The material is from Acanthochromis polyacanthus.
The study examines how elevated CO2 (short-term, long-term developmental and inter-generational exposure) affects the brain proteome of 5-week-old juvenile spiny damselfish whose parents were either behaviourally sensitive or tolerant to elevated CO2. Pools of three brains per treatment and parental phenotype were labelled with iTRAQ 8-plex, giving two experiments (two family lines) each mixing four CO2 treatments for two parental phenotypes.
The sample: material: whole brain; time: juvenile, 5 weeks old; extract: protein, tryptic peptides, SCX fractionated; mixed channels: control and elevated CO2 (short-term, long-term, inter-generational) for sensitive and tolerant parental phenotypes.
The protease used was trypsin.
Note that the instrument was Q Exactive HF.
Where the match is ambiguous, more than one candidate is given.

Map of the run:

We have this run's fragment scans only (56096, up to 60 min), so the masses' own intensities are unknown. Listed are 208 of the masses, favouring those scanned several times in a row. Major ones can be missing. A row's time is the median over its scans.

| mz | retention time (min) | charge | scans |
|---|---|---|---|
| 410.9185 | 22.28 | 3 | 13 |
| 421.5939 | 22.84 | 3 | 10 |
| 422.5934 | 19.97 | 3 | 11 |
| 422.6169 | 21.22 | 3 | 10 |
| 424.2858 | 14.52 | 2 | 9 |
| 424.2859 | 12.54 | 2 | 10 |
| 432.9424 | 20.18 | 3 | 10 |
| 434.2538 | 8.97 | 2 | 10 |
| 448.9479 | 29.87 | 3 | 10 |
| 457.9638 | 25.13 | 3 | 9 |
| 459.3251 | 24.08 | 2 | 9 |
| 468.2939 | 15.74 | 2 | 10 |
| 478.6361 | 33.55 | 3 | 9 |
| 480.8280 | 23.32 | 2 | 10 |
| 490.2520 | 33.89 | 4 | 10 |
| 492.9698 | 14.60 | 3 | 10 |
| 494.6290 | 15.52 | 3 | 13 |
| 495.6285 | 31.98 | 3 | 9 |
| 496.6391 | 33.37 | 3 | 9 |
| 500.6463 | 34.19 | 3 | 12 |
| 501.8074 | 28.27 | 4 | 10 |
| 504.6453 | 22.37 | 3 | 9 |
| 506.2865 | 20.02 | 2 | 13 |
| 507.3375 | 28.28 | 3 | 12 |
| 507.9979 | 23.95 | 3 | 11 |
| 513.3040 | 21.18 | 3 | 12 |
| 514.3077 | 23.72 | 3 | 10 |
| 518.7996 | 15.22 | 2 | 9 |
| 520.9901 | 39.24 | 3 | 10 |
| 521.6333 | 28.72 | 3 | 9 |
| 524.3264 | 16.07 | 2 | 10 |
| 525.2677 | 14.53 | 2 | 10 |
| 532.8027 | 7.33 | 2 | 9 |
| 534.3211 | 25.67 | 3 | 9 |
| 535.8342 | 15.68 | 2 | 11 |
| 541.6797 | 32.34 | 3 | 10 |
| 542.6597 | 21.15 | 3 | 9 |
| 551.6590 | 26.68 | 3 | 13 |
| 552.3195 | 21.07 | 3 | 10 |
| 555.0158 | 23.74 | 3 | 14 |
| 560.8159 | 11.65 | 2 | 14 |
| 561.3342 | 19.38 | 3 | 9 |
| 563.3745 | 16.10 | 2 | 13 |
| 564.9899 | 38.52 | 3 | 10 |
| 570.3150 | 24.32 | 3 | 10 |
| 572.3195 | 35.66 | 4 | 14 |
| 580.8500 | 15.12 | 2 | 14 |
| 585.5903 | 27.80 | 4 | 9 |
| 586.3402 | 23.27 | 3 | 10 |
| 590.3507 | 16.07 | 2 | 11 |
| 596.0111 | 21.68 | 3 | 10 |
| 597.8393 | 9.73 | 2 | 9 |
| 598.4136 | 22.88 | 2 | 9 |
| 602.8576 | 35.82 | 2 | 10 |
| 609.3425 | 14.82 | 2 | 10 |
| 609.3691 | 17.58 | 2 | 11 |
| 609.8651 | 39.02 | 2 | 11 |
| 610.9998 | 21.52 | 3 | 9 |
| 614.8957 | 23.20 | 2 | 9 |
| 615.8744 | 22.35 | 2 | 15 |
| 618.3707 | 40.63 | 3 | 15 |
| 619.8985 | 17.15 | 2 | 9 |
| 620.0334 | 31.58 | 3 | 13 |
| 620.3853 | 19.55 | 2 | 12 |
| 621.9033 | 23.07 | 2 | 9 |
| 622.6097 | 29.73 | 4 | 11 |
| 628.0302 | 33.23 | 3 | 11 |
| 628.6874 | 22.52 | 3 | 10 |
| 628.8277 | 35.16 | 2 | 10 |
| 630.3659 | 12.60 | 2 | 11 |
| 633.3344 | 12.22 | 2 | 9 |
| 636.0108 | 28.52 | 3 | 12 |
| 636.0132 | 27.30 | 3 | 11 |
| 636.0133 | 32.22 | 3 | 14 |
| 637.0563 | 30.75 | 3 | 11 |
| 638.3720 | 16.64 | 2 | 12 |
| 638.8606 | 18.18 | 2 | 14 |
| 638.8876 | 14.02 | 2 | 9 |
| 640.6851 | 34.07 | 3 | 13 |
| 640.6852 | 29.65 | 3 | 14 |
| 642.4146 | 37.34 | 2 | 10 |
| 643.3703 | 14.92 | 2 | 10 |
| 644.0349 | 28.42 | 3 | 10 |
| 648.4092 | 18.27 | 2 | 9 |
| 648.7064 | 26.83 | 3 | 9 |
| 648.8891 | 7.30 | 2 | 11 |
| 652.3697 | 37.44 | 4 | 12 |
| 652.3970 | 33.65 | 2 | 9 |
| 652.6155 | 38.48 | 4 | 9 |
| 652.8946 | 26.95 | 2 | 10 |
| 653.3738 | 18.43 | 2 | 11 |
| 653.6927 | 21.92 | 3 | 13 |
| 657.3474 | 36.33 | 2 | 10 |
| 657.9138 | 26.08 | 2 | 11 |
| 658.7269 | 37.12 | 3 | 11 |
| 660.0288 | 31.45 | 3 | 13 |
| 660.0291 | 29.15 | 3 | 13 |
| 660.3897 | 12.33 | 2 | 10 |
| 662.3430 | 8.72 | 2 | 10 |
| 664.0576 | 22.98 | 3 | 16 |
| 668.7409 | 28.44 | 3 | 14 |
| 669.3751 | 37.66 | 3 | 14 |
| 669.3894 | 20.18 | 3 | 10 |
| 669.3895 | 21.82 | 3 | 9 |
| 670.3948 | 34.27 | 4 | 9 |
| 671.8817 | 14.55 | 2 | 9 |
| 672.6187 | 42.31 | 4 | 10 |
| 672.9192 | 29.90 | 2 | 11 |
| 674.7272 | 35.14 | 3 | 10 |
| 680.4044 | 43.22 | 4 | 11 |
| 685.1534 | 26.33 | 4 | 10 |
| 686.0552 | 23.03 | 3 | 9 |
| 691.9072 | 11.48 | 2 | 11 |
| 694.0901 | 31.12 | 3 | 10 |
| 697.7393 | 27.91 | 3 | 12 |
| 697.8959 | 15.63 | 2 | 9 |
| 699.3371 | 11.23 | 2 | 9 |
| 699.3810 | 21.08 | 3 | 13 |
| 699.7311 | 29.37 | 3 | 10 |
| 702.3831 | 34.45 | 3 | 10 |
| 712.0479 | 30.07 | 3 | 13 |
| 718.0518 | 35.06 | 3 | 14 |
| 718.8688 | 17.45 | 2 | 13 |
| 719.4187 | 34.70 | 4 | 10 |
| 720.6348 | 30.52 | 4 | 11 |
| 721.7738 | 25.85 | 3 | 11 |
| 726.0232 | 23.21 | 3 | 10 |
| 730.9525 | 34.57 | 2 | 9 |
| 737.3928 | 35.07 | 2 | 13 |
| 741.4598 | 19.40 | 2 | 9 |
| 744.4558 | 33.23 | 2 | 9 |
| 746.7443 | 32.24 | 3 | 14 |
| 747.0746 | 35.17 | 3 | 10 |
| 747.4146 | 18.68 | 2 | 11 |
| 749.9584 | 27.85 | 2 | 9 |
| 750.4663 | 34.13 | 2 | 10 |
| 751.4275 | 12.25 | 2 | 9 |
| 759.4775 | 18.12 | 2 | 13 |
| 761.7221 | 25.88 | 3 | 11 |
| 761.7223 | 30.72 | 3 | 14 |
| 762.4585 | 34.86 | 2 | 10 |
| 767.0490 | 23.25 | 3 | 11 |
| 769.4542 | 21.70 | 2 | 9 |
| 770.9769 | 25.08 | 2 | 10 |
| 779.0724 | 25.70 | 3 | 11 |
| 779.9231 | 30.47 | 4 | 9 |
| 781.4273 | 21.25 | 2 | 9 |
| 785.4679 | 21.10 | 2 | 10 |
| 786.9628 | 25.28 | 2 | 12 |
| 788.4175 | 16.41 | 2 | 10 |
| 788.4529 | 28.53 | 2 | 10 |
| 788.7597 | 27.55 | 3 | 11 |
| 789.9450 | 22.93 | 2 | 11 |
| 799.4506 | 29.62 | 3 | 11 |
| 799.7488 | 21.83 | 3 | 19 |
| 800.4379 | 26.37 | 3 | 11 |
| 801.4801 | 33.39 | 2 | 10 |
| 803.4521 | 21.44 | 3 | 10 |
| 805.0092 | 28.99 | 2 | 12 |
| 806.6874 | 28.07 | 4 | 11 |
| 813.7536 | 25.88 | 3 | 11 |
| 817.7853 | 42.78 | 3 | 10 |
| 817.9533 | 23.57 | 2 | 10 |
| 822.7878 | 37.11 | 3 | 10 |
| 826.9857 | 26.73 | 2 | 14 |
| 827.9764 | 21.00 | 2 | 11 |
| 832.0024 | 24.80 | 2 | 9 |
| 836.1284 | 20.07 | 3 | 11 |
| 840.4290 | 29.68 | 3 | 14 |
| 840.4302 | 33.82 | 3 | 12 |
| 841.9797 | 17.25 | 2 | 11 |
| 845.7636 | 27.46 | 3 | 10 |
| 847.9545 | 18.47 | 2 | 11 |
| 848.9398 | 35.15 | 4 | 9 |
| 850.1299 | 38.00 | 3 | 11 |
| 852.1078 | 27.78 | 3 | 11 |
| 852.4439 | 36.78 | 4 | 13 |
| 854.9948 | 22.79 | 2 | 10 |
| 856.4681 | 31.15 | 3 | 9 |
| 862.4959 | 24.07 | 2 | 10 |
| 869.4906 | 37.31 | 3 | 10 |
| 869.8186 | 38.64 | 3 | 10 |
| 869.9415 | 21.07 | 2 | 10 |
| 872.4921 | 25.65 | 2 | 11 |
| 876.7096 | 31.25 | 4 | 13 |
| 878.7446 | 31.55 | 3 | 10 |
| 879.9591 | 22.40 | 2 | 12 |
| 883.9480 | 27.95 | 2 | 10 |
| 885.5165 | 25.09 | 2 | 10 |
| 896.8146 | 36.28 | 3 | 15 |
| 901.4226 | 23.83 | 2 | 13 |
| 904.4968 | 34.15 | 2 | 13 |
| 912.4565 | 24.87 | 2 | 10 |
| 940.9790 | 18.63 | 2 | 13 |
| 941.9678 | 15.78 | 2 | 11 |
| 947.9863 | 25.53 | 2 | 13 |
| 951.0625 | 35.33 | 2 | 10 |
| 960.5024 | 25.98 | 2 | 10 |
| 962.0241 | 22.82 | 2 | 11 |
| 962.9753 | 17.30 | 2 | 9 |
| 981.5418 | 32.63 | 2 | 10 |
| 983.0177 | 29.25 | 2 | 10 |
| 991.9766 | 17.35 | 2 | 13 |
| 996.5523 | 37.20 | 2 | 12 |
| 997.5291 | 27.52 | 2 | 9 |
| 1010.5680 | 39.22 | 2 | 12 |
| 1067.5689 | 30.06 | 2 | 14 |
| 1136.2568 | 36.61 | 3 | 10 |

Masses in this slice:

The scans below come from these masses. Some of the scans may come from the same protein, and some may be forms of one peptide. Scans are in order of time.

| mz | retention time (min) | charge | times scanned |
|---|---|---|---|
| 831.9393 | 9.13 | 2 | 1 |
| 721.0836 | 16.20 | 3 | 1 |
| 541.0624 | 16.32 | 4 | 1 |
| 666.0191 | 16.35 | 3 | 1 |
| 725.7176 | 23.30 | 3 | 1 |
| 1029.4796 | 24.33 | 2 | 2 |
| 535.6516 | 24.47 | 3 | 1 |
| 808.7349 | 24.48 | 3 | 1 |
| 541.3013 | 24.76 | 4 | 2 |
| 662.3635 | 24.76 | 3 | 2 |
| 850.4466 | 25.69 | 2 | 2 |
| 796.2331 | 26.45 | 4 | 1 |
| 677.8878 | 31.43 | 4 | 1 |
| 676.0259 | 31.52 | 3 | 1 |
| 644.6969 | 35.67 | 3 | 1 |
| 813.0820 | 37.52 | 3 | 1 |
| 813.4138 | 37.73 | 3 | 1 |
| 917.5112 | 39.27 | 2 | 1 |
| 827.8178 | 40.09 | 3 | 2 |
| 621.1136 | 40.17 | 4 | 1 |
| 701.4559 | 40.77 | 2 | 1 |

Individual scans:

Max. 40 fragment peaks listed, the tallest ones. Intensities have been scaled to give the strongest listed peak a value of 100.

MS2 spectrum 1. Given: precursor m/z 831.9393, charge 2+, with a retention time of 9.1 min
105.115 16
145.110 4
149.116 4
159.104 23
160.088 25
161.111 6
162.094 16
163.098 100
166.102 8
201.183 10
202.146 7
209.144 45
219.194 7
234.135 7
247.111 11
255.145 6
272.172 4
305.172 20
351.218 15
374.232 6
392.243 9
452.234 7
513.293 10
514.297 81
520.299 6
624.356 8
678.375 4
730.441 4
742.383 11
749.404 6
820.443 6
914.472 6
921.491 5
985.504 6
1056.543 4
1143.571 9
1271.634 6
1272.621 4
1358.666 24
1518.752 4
Likeliest peptide: (itraq8)-SQSAAATPSSGAAPR (confident)
Fragment assignments:
* 255.15 = y2-NH3
* 272.17 = y2
* 392.24 = b1
* 520.30 = b2
* 678.38 = b4
* 742.38 = y8
* 749.40 = b5
* 820.44 = b6
* 914.47 = y10
* 921.49 = b7
* 985.50 = y11
* 1056.54 = y12
* 1143.57 = y13
* 1271.63 = y14

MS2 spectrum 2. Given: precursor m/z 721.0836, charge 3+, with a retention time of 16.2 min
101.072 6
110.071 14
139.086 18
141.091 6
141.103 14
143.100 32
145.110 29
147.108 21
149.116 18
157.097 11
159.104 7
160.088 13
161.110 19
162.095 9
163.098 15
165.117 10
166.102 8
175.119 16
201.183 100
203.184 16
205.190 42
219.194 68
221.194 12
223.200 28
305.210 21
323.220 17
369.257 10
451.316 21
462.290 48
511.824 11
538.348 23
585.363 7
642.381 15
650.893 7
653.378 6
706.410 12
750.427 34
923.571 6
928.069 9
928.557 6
Likeliest peptide: (itraq8)-K(itraq8)ADVFNQPDSK(itraq8) (confident)
Fragment assignments:
* 101.07 = imm. Q
* 305.21 = cleaved tag
* 369.26 = b1²⁺
* 451.32 = y1
* 462.29 = b3²⁺
* 511.82 = b4²⁺
* 538.35 = y2
* 585.36 = b5²⁺
* 642.38 = b6²⁺
* 653.38 = y3
* 706.41 = b7²⁺
* 750.43 = y4
* 923.57 = b3

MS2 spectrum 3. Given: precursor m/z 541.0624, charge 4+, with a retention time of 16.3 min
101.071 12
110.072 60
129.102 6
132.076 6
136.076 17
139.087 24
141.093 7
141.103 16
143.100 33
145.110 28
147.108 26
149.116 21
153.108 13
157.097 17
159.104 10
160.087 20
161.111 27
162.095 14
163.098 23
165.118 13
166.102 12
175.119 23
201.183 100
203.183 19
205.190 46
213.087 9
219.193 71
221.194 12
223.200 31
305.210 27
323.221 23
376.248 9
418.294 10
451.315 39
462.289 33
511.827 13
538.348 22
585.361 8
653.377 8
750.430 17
The same neutral mass as scan 2, at another charge and at about the same time. Recurring here: that scan's b3²⁺, b4²⁺, b5²⁺, y1, y2, y3 and y4.
Likeliest peptide: (itraq8)-K(itraq8)ADVFNQPDSK(itraq8) (confident)
Fragment assignments:
* 101.07 = imm. Q
* 305.21 = cleaved tag
* 451.32 = y1
* 462.29 = b3²⁺
* 511.83 = b4²⁺
* 538.35 = y2
* 585.36 = b5²⁺
* 653.38 = y3
* 750.43 = y4

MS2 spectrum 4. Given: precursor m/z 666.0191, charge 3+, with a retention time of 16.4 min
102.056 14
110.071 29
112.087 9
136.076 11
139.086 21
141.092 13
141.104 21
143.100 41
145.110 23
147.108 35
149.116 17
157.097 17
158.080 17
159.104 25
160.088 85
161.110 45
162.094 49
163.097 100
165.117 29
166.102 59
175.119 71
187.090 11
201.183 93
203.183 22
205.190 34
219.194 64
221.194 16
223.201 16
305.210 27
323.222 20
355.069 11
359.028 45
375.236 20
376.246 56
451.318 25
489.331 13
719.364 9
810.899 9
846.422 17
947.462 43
Likeliest peptide: (itraq8)-AISTSERPMGTGESLR (probable)
Fragment assignments:
* 102.06 = imm. E
* 112.09 = imm. R-NH3
* 175.12 = y1
* 305.21 = cleaved tag
* 375.24 = y3
* 376.25 = b1
* 489.33 = b2
* 719.36 = y7
* 810.90 = y15²⁺
* 846.42 = b14-NH3²⁺
* 947.46 = y9

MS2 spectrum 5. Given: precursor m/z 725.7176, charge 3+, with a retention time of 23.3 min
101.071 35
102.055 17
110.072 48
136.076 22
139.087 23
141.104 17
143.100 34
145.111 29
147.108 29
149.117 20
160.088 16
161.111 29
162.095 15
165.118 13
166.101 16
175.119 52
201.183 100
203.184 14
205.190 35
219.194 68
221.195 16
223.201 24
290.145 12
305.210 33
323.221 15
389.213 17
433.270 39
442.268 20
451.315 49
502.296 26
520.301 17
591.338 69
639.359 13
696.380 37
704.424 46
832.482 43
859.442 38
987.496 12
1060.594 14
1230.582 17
Likeliest peptide: (itraq8)-QSAIQIDQQYGHLVDR (confident)
Fragment assignments:
* 101.07 = imm. Q
* 110.07 = imm. H
* 136.08 = imm. Y
* 175.12 = y1
* 290.15 = y2
* 305.21 = cleaved tag
* 389.21 = y3
* 433.27 = b1
* 502.30 = y4
* 520.30 = b2
* 591.34 = b3
* 639.36 = y5
* 696.38 = y6
* 704.42 = b4
* 832.48 = b5
* 859.44 = y7
* 987.50 = y8
* 1060.59 = b7
* 1230.58 = y10

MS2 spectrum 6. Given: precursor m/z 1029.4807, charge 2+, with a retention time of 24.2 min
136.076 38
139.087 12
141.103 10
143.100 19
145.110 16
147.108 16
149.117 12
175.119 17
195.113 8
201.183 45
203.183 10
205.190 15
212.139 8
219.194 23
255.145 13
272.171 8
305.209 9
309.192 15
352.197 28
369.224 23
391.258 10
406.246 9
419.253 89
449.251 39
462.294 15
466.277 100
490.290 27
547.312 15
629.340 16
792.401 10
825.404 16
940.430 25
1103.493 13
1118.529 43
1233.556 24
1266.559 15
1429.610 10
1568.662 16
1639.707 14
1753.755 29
Likeliest peptide: (itraq8)-NAGYDDYYYYPPPR (confident)
Fragment assignments:
* 136.08 = imm. Y
* 175.12 = y1
* 195.11 = int. PP
* 255.15 = y2-NH3
* 272.17 = y2
* 352.20 = y3-NH3
* 369.22 = y3
* 391.26 = a1
* 419.25 = b1
* 449.25 = y4-NH3
* 462.29 = a2
* 466.28 = y4
* 490.29 = b2
* 547.31 = b3
* 629.34 = y5
* 792.40 = y6
* 825.40 = b5
* 940.43 = b6
* 1103.49 = b7
* 1118.53 = y8
* 1233.56 = y9
* 1266.56 = b8
* 1429.61 = b9
* 1568.66 = y12
* 1639.71 = y13

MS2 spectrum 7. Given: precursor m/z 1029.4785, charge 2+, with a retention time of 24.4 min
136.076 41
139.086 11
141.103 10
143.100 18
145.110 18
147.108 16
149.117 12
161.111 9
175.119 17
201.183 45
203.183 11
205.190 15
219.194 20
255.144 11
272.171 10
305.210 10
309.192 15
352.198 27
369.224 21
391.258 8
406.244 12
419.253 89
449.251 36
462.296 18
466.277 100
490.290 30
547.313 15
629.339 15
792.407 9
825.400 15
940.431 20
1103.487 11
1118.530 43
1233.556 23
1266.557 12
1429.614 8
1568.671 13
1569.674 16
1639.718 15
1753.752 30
The same precursor as scan 6 and at about the same time. Shared peaks include scan 6's y3, y4, y5, y6, y8, y9, y12 and y13.
Likeliest peptide: (itraq8)-NAGYDDYYYYPPPR (confident)
Fragment assignments:
* 136.08 = imm. Y
* 175.12 = y1
* 255.14 = y2-NH3
* 272.17 = y2
* 305.21 = cleaved tag
* 352.20 = y3-NH3
* 369.22 = y3
* 391.26 = a1
* 419.25 = b1
* 449.25 = y4-NH3
* 462.30 = a2
* 466.28 = y4
* 490.29 = b2
* 547.31 = b3
* 629.34 = y5
* 792.41 = y6
* 825.40 = b5
* 940.43 = b6
* 1103.49 = b7
* 1118.53 = y8
* 1233.56 = y9
* 1266.56 = b8
* 1429.61 = b9
* 1568.67 = y12
* 1569.67 = y12 iso1
* 1639.72 = y13

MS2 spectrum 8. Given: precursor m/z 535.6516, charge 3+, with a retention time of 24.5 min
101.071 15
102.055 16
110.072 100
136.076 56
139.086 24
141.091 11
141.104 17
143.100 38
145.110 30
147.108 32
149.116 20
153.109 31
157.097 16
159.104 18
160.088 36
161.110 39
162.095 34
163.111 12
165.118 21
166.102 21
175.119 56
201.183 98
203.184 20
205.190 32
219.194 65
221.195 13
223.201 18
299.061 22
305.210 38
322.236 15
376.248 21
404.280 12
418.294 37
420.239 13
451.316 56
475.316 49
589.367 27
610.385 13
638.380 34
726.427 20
Likeliest peptide: (itraq8)-LGYIQHTITVR (confident)
Fragment assignments:
* 101.07 = imm. Q
* 110.07 = imm. H
* 136.08 = imm. Y
* 175.12 = y1
* 305.21 = cleaved tag
* 418.29 = b1
* 475.32 = b2
* 589.37 = y5
* 610.39 = a3
* 638.38 = b3
* 726.43 = y6

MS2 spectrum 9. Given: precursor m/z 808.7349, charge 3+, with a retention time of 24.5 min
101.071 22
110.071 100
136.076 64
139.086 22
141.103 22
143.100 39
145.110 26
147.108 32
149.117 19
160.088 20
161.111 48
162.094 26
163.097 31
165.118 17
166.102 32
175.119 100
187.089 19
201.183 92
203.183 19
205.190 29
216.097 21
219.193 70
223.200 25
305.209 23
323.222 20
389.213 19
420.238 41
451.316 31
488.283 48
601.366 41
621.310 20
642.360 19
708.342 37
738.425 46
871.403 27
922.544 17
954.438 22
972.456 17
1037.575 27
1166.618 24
Likeliest peptide: (itraq8)-DSGGSYTASQEDALHIVVDR (confident)
Fragment assignments:
* 101.07 = imm. Q
* 110.07 = imm. H
* 136.08 = imm. Y
* 175.12 = y1
* 216.10 = int. SQ
* 389.21 = y3
* 420.24 = b1
* 488.28 = y4
* 601.37 = y5
* 621.31 = b4
* 708.34 = b5
* 738.43 = y6
* 871.40 = b6
* 922.54 = y8
* 954.44 = b7-H2O
* 972.46 = b7
* 1037.58 = y9
* 1166.62 = y10

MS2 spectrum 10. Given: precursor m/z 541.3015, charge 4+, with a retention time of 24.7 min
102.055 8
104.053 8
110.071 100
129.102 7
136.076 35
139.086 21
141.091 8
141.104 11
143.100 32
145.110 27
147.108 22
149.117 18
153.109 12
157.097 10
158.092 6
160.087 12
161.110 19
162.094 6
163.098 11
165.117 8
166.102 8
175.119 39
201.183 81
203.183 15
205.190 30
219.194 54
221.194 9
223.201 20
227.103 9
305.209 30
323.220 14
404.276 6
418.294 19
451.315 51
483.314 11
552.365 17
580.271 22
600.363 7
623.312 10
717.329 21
Likeliest peptide: (itraq8)-LK(itraq8)DYAFVHFEER (confident)
Fragment assignments:
* 102.06 = imm. E
* 110.07 = imm. H
* 136.08 = imm. Y
* 158.09 = y1-NH3
* 175.12 = y1
* 305.21 = cleaved tag
* 418.29 = b1
* 483.31 = b3²⁺
* 580.27 = y4
* 600.36 = b5²⁺
* 717.33 = y5

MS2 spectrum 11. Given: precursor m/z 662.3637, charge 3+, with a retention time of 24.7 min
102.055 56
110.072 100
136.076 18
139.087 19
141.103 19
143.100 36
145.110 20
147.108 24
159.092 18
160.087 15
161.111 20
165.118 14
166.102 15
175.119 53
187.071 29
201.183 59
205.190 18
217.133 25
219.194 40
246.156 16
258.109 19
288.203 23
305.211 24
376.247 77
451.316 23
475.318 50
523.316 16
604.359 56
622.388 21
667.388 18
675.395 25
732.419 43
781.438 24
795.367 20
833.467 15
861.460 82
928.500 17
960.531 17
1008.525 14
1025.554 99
Likeliest peptide: (itraq8)-AVEAGEVPFNHEILR (confident)
Fragment assignments:
* 102.06 = imm. E
* 110.07 = imm. H
* 175.12 = y1
* 187.07 = int. GE
* 258.11 = int. EAG
* 288.20 = y2
* 305.21 = cleaved tag
* 376.25 = b1
* 475.32 = b2
* 604.36 = b3
* 667.39 = y5
* 675.40 = b4
* 732.42 = b5
* 781.44 = y6
* 833.47 = a6
* 861.46 = b6
* 928.50 = y7
* 960.53 = b7
* 1008.53 = y8-NH3
* 1025.55 = y8

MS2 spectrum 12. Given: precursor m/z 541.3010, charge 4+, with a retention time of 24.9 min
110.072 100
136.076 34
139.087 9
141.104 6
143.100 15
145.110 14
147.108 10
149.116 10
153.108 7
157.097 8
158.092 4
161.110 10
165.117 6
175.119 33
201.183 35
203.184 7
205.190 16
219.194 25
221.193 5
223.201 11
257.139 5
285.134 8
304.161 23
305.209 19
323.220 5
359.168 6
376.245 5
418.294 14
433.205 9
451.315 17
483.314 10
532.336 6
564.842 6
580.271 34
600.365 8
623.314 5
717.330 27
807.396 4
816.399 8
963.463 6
The same precursor as scan 10 and at about the same time. Shared peaks include scan 10's b1, b3²⁺, b5²⁺, y1, y4 and y5.
Likeliest peptide: (itraq8)-LK(itraq8)DYAFVHFEER (confident)
Fragment assignments:
* 110.07 = imm. H
* 136.08 = imm. Y
* 158.09 = y1-NH3
* 175.12 = y1
* 257.14 = int. HF-CO
* 285.13 = int. HF
* 304.16 = y2
* 359.17 = y5²⁺
* 418.29 = b1
* 433.21 = y3
* 483.31 = b3²⁺
* 564.84 = b4²⁺
* 580.27 = y4
* 600.37 = b5²⁺
* 717.33 = y5
* 816.40 = y6
* 963.46 = y7

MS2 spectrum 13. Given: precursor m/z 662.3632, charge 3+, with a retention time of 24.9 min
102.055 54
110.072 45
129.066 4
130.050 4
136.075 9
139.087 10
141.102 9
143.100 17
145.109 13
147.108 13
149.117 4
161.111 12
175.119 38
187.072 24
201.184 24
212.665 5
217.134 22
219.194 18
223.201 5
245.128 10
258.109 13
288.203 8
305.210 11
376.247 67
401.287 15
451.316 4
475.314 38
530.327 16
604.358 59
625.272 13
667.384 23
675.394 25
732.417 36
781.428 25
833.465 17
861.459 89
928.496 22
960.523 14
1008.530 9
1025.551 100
The same precursor as scan 11 and at about the same time. The peaks in common include that scan's b6, b7, y1, y2, y5, y6, y7 and y8.
Likeliest peptide: (itraq8)-AVEAGEVPFNHEILR (confident)
Fragment assignments:
* 102.06 = imm. E
* 110.07 = imm. H
* 129.07 = int. AG
* 175.12 = y1
* 187.07 = int. GE
* 217.13 = int. PF-CO
* 245.13 = int. PF
* 258.11 = int. EAG
* 288.20 = y2
* 305.21 = cleaved tag
* 376.25 = b1
* 401.29 = y3
* 475.31 = b2
* 530.33 = y4
* 604.36 = b3
* 625.27 = int. PFNHE
* 667.38 = y5
* 675.39 = b4
* 732.42 = b5
* 781.43 = y6
* 833.47 = a6
* 861.46 = b6
* 928.50 = y7
* 960.52 = b7
* 1008.53 = y8-NH3
* 1025.55 = y8

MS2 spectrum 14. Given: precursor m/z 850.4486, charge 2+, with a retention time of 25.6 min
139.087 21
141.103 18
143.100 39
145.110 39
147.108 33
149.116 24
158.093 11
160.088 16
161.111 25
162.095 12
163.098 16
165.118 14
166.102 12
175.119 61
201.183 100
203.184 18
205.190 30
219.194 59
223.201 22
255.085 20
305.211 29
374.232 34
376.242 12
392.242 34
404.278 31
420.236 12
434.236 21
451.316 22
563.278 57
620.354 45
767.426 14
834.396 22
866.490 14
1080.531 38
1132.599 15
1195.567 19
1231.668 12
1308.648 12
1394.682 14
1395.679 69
Likeliest peptide: (itraq8)-SIDFVGVDESTAR (probable)
Fragment assignments:
* 158.09 = y1-NH3
* 175.12 = y1
* 305.21 = cleaved tag
* 392.24 = b1
* 434.24 = y4
* 563.28 = y5
* 620.35 = b3
* 767.43 = b4
* 834.40 = y8
* 866.49 = b5
* 1080.53 = y10
* 1195.57 = y11
* 1308.65 = y12

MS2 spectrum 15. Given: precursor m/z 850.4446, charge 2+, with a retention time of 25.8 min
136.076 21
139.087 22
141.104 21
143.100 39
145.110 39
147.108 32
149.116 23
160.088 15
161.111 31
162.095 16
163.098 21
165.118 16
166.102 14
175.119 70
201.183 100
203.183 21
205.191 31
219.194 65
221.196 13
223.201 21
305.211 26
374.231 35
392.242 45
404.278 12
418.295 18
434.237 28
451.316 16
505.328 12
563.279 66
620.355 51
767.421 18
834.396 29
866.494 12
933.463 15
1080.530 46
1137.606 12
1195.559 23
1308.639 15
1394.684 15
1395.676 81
The same precursor as scan 14 and at about the same time. The peaks in common include scan 14's b5, y1, y4, y5, y8, y10, y11 and y12.
Likeliest peptide: (itraq8)-SIDFVGVDESTAR (confident)
Fragment assignments:
* 175.12 = y1
* 305.21 = cleaved tag
* 392.24 = b1
* 434.24 = y4
* 505.33 = b2
* 563.28 = y5
* 620.36 = b3
* 767.42 = b4
* 834.40 = y8
* 866.49 = b5
* 933.46 = y9
* 1080.53 = y10
* 1137.61 = b8
* 1195.56 = y11
* 1308.64 = y12

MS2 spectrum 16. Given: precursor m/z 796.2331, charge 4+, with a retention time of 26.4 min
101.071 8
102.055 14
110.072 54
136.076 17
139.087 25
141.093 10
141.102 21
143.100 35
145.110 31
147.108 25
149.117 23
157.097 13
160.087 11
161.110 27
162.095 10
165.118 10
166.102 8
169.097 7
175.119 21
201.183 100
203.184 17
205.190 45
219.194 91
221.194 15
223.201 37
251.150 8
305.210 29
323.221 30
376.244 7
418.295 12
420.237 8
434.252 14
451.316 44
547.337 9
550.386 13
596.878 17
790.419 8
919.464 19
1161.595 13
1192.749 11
Likeliest peptide: (itraq8)-ELGGEEIEIVLAK(itraq8)PPDK(itraq8)K(itraq8) (probable)
Fragment assignments:
* 102.06 = imm. E
* 305.21 = cleaved tag
* 434.25 = b1
* 451.32 = y1
* 547.34 = b2
* 596.88 = y5²⁺
* 790.42 = b5
* 919.46 = b6
* 1161.60 = b8
* 1192.75 = y5

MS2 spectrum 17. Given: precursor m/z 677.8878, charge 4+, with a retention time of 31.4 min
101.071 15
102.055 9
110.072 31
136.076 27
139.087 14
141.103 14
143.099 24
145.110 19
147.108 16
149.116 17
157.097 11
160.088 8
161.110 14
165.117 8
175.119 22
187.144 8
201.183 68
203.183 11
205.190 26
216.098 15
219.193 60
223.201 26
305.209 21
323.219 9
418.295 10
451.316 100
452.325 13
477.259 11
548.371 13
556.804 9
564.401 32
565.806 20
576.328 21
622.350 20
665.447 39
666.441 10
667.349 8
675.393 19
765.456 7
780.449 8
Likeliest peptide: (itraq8)-RPDEISQLLSQSQGSITLK(itraq8) (probable)
Fragment assignments:
* 101.07 = imm. Q
* 102.06 = imm. E
* 305.21 = cleaved tag
* 451.32 = y1
* 556.80 = b7-H2O²⁺
* 564.40 = y2
* 565.81 = b7²⁺
* 622.35 = b8²⁺
* 665.45 = y3

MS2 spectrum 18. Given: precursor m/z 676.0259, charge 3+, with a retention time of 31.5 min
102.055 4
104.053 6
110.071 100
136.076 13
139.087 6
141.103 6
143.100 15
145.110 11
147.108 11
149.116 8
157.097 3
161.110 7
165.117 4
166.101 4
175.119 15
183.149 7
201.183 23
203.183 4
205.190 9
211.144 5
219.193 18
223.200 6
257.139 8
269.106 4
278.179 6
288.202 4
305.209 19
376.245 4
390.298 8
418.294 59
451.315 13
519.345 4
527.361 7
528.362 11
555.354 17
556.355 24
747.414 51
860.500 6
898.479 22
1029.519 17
Likeliest peptide: (itraq8)-ITYTDMHIPGFGTIR (confident)
Fragment assignments:
* 104.05 = imm. M
* 110.07 = imm. H
* 136.08 = imm. Y
* 175.12 = y1
* 183.15 = int. IP-CO
* 211.14 = int. IP
* 269.11 = int. MH
* 288.20 = y2
* 305.21 = cleaved tag
* 390.30 = a1
* 418.29 = b1
* 519.35 = b2
* 747.41 = y7
* 860.50 = y8
* 898.48 = b5
* 1029.52 = b6

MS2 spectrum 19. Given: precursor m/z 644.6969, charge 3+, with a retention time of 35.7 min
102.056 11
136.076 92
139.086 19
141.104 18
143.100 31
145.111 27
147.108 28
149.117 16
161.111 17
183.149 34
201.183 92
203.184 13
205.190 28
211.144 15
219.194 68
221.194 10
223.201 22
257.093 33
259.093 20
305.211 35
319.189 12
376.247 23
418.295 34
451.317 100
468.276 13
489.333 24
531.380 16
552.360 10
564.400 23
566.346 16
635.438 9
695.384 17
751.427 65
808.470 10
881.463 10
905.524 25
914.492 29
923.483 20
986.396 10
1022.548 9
Likeliest peptide: (itraq8)-ALFDYIPLEDK(itraq8) (probable)
Fragment assignments:
* 102.06 = imm. E
* 136.08 = imm. Y
* 305.21 = cleaved tag
* 376.25 = b1
* 451.32 = y1
* 489.33 = b2
* 566.35 = y2
* 695.38 = y3
* 751.43 = b4
* 808.47 = y4
* 905.52 = y5
* 914.49 = b5

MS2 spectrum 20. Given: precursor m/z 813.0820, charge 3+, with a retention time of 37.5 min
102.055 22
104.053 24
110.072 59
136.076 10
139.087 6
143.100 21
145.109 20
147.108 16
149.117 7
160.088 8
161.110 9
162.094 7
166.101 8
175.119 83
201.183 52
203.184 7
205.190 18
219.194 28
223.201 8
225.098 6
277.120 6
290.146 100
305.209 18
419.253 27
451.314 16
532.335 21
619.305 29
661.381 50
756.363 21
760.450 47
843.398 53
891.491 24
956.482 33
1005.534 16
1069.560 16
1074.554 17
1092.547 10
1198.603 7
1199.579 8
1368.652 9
Likeliest peptide: (itraq8)-NIEVMNSFELLSHTIDDR (confident)
Fragment assignments:
* 102.06 = imm. E
* 104.05 = imm. M
* 110.07 = imm. H
* 175.12 = y1
* 225.10 = int. SH
* 277.12 = int. FE
* 290.15 = y2
* 419.25 = b1
* 532.34 = b2
* 619.31 = y5
* 661.38 = b3
* 756.36 = y6
* 760.45 = b4
* 843.40 = y7
* 891.49 = b5
* 956.48 = y8
* 1005.53 = b6
* 1069.56 = y9
* 1074.55 = b16²⁺
* 1198.60 = y10

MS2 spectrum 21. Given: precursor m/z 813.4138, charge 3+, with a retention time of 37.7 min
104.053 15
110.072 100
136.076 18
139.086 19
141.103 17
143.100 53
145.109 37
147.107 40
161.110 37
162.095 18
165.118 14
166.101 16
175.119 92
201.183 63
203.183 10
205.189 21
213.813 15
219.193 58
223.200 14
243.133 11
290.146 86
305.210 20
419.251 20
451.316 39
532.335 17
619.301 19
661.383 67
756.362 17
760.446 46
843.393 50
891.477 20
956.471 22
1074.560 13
Likeliest peptide: (itraq8)-NIEVMNSFELLSHTIDDR as its M+1 isotope (probable); alternatively (itraq8)-NIEVMN(deam)SFELLSHTIDDR (unlikely)
Fragment assignments (best match):
* 104.05 = imm. M
* 110.07 = imm. H
* 175.12 = y1
* 243.13 = int. IE
* 290.15 = y2
* 305.21 = cleaved tag
* 419.25 = b1
* 532.34 = b2
* 619.30 = y5
* 661.38 = b3
* 756.36 = y6
* 760.45 = b4
* 843.39 = y7
* 891.48 = b5
* 956.47 = y8
* 1074.56 = b16²⁺

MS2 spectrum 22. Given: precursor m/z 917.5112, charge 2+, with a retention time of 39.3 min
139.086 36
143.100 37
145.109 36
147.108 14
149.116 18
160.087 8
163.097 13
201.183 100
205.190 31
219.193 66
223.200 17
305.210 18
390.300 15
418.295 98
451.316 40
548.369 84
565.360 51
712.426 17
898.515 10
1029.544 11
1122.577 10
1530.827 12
Likeliest peptide: (itraq8)-LFFWMQEPK(itraq8) (confident)
Fragment assignments:
* 305.21 = cleaved tag
* 390.30 = a1
* 418.30 = b1
* 451.32 = y1
* 548.37 = y2
* 565.36 = b2
* 712.43 = b3
* 898.52 = b4
* 1029.54 = b5
* 1122.58 = y6

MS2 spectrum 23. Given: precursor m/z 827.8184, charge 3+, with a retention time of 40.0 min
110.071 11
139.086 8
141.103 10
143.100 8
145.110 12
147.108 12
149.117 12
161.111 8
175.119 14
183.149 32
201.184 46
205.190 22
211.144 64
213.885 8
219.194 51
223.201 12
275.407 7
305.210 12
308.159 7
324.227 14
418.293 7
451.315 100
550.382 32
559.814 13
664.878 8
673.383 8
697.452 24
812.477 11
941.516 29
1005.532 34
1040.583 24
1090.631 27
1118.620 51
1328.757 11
Likeliest peptide: (itraq8)-RPDFANLPLIVEDFVK(itraq8) (confident)
Fragment assignments:
* 183.15 = int. LP-CO
* 211.14 = int. LP
* 305.21 = cleaved tag
* 324.23 = int. LPL
* 451.32 = y1
* 550.38 = y2
* 559.81 = b7²⁺
* 664.88 = b9²⁺
* 673.38 = b3
* 697.45 = y3
* 812.48 = y4
* 941.52 = y5
* 1005.53 = b6
* 1040.58 = y6
* 1118.62 = b7
* 1328.76 = b9

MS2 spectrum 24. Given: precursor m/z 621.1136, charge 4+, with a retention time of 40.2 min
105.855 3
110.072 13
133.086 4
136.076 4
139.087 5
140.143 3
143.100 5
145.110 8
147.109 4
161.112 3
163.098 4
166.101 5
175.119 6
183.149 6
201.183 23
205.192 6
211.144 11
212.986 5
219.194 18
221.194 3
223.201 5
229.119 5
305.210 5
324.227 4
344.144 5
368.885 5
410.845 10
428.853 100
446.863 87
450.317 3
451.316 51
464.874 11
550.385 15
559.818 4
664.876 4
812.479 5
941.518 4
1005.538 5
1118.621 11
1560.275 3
Same neutral mass as scan 23, in a different charge state and at about the same time. Shared peaks include that scan's b6, b7, b7²⁺, b9²⁺, y1, y2, y4 and y5.
Likeliest peptide: (itraq8)-RPDFANLPLIVEDFVK(itraq8) (probable)
Fragment assignments:
* 305.21 = cleaved tag
* 324.23 = int. LPL
* 344.14 = int. VED
* 451.32 = y1
* 550.39 = y2
* 559.82 = b7²⁺
* 664.88 = b9²⁺
* 812.48 = y4
* 941.52 = y5
* 1005.54 = b6
* 1118.62 = b7

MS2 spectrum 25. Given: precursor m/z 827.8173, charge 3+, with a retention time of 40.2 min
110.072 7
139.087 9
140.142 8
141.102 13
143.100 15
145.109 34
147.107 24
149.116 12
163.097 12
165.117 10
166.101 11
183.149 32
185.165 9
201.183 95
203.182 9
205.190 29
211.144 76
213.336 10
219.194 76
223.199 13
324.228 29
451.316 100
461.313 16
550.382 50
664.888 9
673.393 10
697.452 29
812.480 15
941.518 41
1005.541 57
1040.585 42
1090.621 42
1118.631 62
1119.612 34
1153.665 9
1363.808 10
Same precursor as scan 23 and at about the same time. Recurring here: scan 23's b7, b9²⁺, y1, y2, y3, y4, y5 and y6.
Likeliest peptide: (itraq8)-RPDFANLPLIVEDFVK(itraq8) (confident)
Fragment assignments:
* 183.15 = int. LP-CO
* 211.14 = int. LP
* 324.23 = int. LPL
* 451.32 = y1
* 461.31 = b1
* 550.38 = y2
* 664.89 = b9²⁺
* 673.39 = b3
* 697.45 = y3
* 812.48 = y4
* 941.52 = y5
* 1005.54 = b6
* 1040.59 = y6
* 1090.62 = a7
* 1118.63 = b7
* 1153.67 = y7
* 1363.81 = y9

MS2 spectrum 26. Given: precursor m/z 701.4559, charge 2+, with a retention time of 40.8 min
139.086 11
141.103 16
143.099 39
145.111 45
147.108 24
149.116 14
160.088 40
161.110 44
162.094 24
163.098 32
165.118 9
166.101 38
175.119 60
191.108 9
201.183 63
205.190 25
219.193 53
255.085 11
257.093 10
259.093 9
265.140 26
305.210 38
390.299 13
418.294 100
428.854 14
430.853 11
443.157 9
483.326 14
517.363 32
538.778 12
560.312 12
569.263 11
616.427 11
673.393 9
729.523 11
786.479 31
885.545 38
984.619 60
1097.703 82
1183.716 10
Likeliest peptide: (itraq8)-LVVLIGSLGAR (confident)
Fragment assignments:
* 175.12 = y1
* 305.21 = cleaved tag
* 390.30 = a1
* 418.29 = b1
* 517.36 = b2
* 560.31 = y6
* 616.43 = b3
* 673.39 = y7
* 729.52 = b4
* 786.48 = y8
* 885.55 = y9
* 984.62 = y10

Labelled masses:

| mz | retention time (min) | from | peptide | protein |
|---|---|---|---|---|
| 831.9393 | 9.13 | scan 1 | (itraq8)-SQSAAATPSSGAAPR | ADRM1 26S proteasome ubiquitin receptor (A0A3Q1FZ86) |
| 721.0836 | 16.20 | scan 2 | (itraq8)-K(itraq8)ADVFNQPDSK(itraq8) | Heterogeneous nuclear ribonucleoprotein R (A0A3Q1FBT4) |
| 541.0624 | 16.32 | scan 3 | (itraq8)-K(itraq8)ADVFNQPDSK(itraq8) | Heterogeneous nuclear ribonucleoprotein R (A0A3Q1FBT4) |
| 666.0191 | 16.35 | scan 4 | (itraq8)-AISTSERPMGTGESLR | Interleukin enhancer binding factor 3a (A0A3Q1FD60) |
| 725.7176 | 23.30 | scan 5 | (itraq8)-QSAIQIDQQYGHLVDR | MAGUK p55 scaffold protein 3a (A0A3Q1EE59) |
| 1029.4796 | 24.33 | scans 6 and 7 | (itraq8)-NAGYDDYYYYPPPR | Heterogeneous nuclear ribonucleoprotein R (A0A3Q1FBT4) |
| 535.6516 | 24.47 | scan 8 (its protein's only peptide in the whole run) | (itraq8)-LGYIQHTITVR | Neural cell adhesion molecule L1 (A0A3Q1G6F2) (rests on one peptide) |
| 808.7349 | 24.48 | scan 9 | (itraq8)-DSGGSYTASQEDALHIVVDR | Glutamine amidotransferase-like class 1 domain-containing protein 1 (A0A3Q1HB19) |
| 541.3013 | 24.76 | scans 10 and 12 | (itraq8)-LK(itraq8)DYAFVHFEER | Heterogeneous nuclear ribonucleoprotein R (A0A3Q1FBT4) |
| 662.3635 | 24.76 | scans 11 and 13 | (itraq8)-AVEAGEVPFNHEILR | COP9 signalosome complex subunit 6 (A0A3Q1EUM4) |
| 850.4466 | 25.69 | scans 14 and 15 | (itraq8)-SIDFVGVDESTAR | Glutamine amidotransferase-like class 1 domain-containing protein 1 (A0A3Q1HB19) |
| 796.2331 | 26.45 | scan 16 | (itraq8)-ELGGEEIEIVLAK(itraq8)PPDK(itraq8)K(itraq8) | Heterogeneous nuclear ribonucleoprotein R (A0A3Q1FBT4) |
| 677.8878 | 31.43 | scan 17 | (itraq8)-RPDEISQLLSQSQGSITLK(itraq8) | MAGUK p55 scaffold protein 3a (A0A3Q1EE59) |
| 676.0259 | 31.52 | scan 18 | (itraq8)-ITYTDMHIPGFGTIR | Interleukin enhancer binding factor 3a (A0A3Q1FD60) |
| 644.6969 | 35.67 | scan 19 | (itraq8)-ALFDYIPLEDK(itraq8) | MAGUK p55 scaffold protein 3a (A0A3Q1EE59) |
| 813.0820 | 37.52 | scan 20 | (itraq8)-NIEVMNSFELLSHTIDDR | COP9 signalosome complex subunit 6 (A0A3Q1EUM4) |
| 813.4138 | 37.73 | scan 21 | (itraq8)-NIEVMNSFELLSHTIDDR as its M+1 isotope | COP9 signalosome complex subunit 6 (A0A3Q1EUM4) |
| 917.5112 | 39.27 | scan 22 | (itraq8)-LFFWMQEPK(itraq8) | ADRM1 26S proteasome ubiquitin receptor (A0A3Q1FZ86) |
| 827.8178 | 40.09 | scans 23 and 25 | (itraq8)-RPDFANLPLIVEDFVK(itraq8) | Glutamine amidotransferase-like class 1 domain-containing protein 1 (A0A3Q1HB19) |
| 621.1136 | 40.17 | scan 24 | (itraq8)-RPDFANLPLIVEDFVK(itraq8) | Glutamine amidotransferase-like class 1 domain-containing protein 1 (A0A3Q1HB19) |
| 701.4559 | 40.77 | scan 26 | (itraq8)-LVVLIGSLGAR | MAGUK p55 scaffold protein 3a (A0A3Q1EE59) |

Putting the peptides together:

- Scans 1 and 22: 2 peptides of ADRM1 26S proteasome ubiquitin receptor (A0A3Q1FZ86). These scans cover residues 104-112 and 209-223 of its 414 residues.
- Scans 2, 3, 6, 7, 10, 12 and 16: 4 peptides of Heterogeneous nuclear ribonucleoprotein R (A0A3Q1FBT4). These scans cover residues 373-384, 398-415, 428-441 and 572-582 of its 631 residues.
- Scans 4 and 18: 2 peptides of Interleukin enhancer binding factor 3a (A0A3Q1FD60). These scans cover residues 231-246 and 570-584 of its 782 residues.
- Scans 5, 17, 19 and 26: 4 peptides of MAGUK p55 scaffold protein 3a (A0A3Q1EE59). These scans cover residues 199-217, 237-247, 410-420 and 561-576 of its 611 residues.
- Scans 9, 14, 15, 23, 24 and 25: 3 peptides of Glutamine amidotransferase-like class 1 domain-containing protein 1 (A0A3Q1HB19). These scans cover residues 45-57 and 153-188 of its 213 residues.
- Scans 11, 13, 20 and 21: 2 peptides of COP9 signalosome complex subunit 6 (A0A3Q1EUM4). These scans cover residues 69-86 and 233-247 of its 316 residues.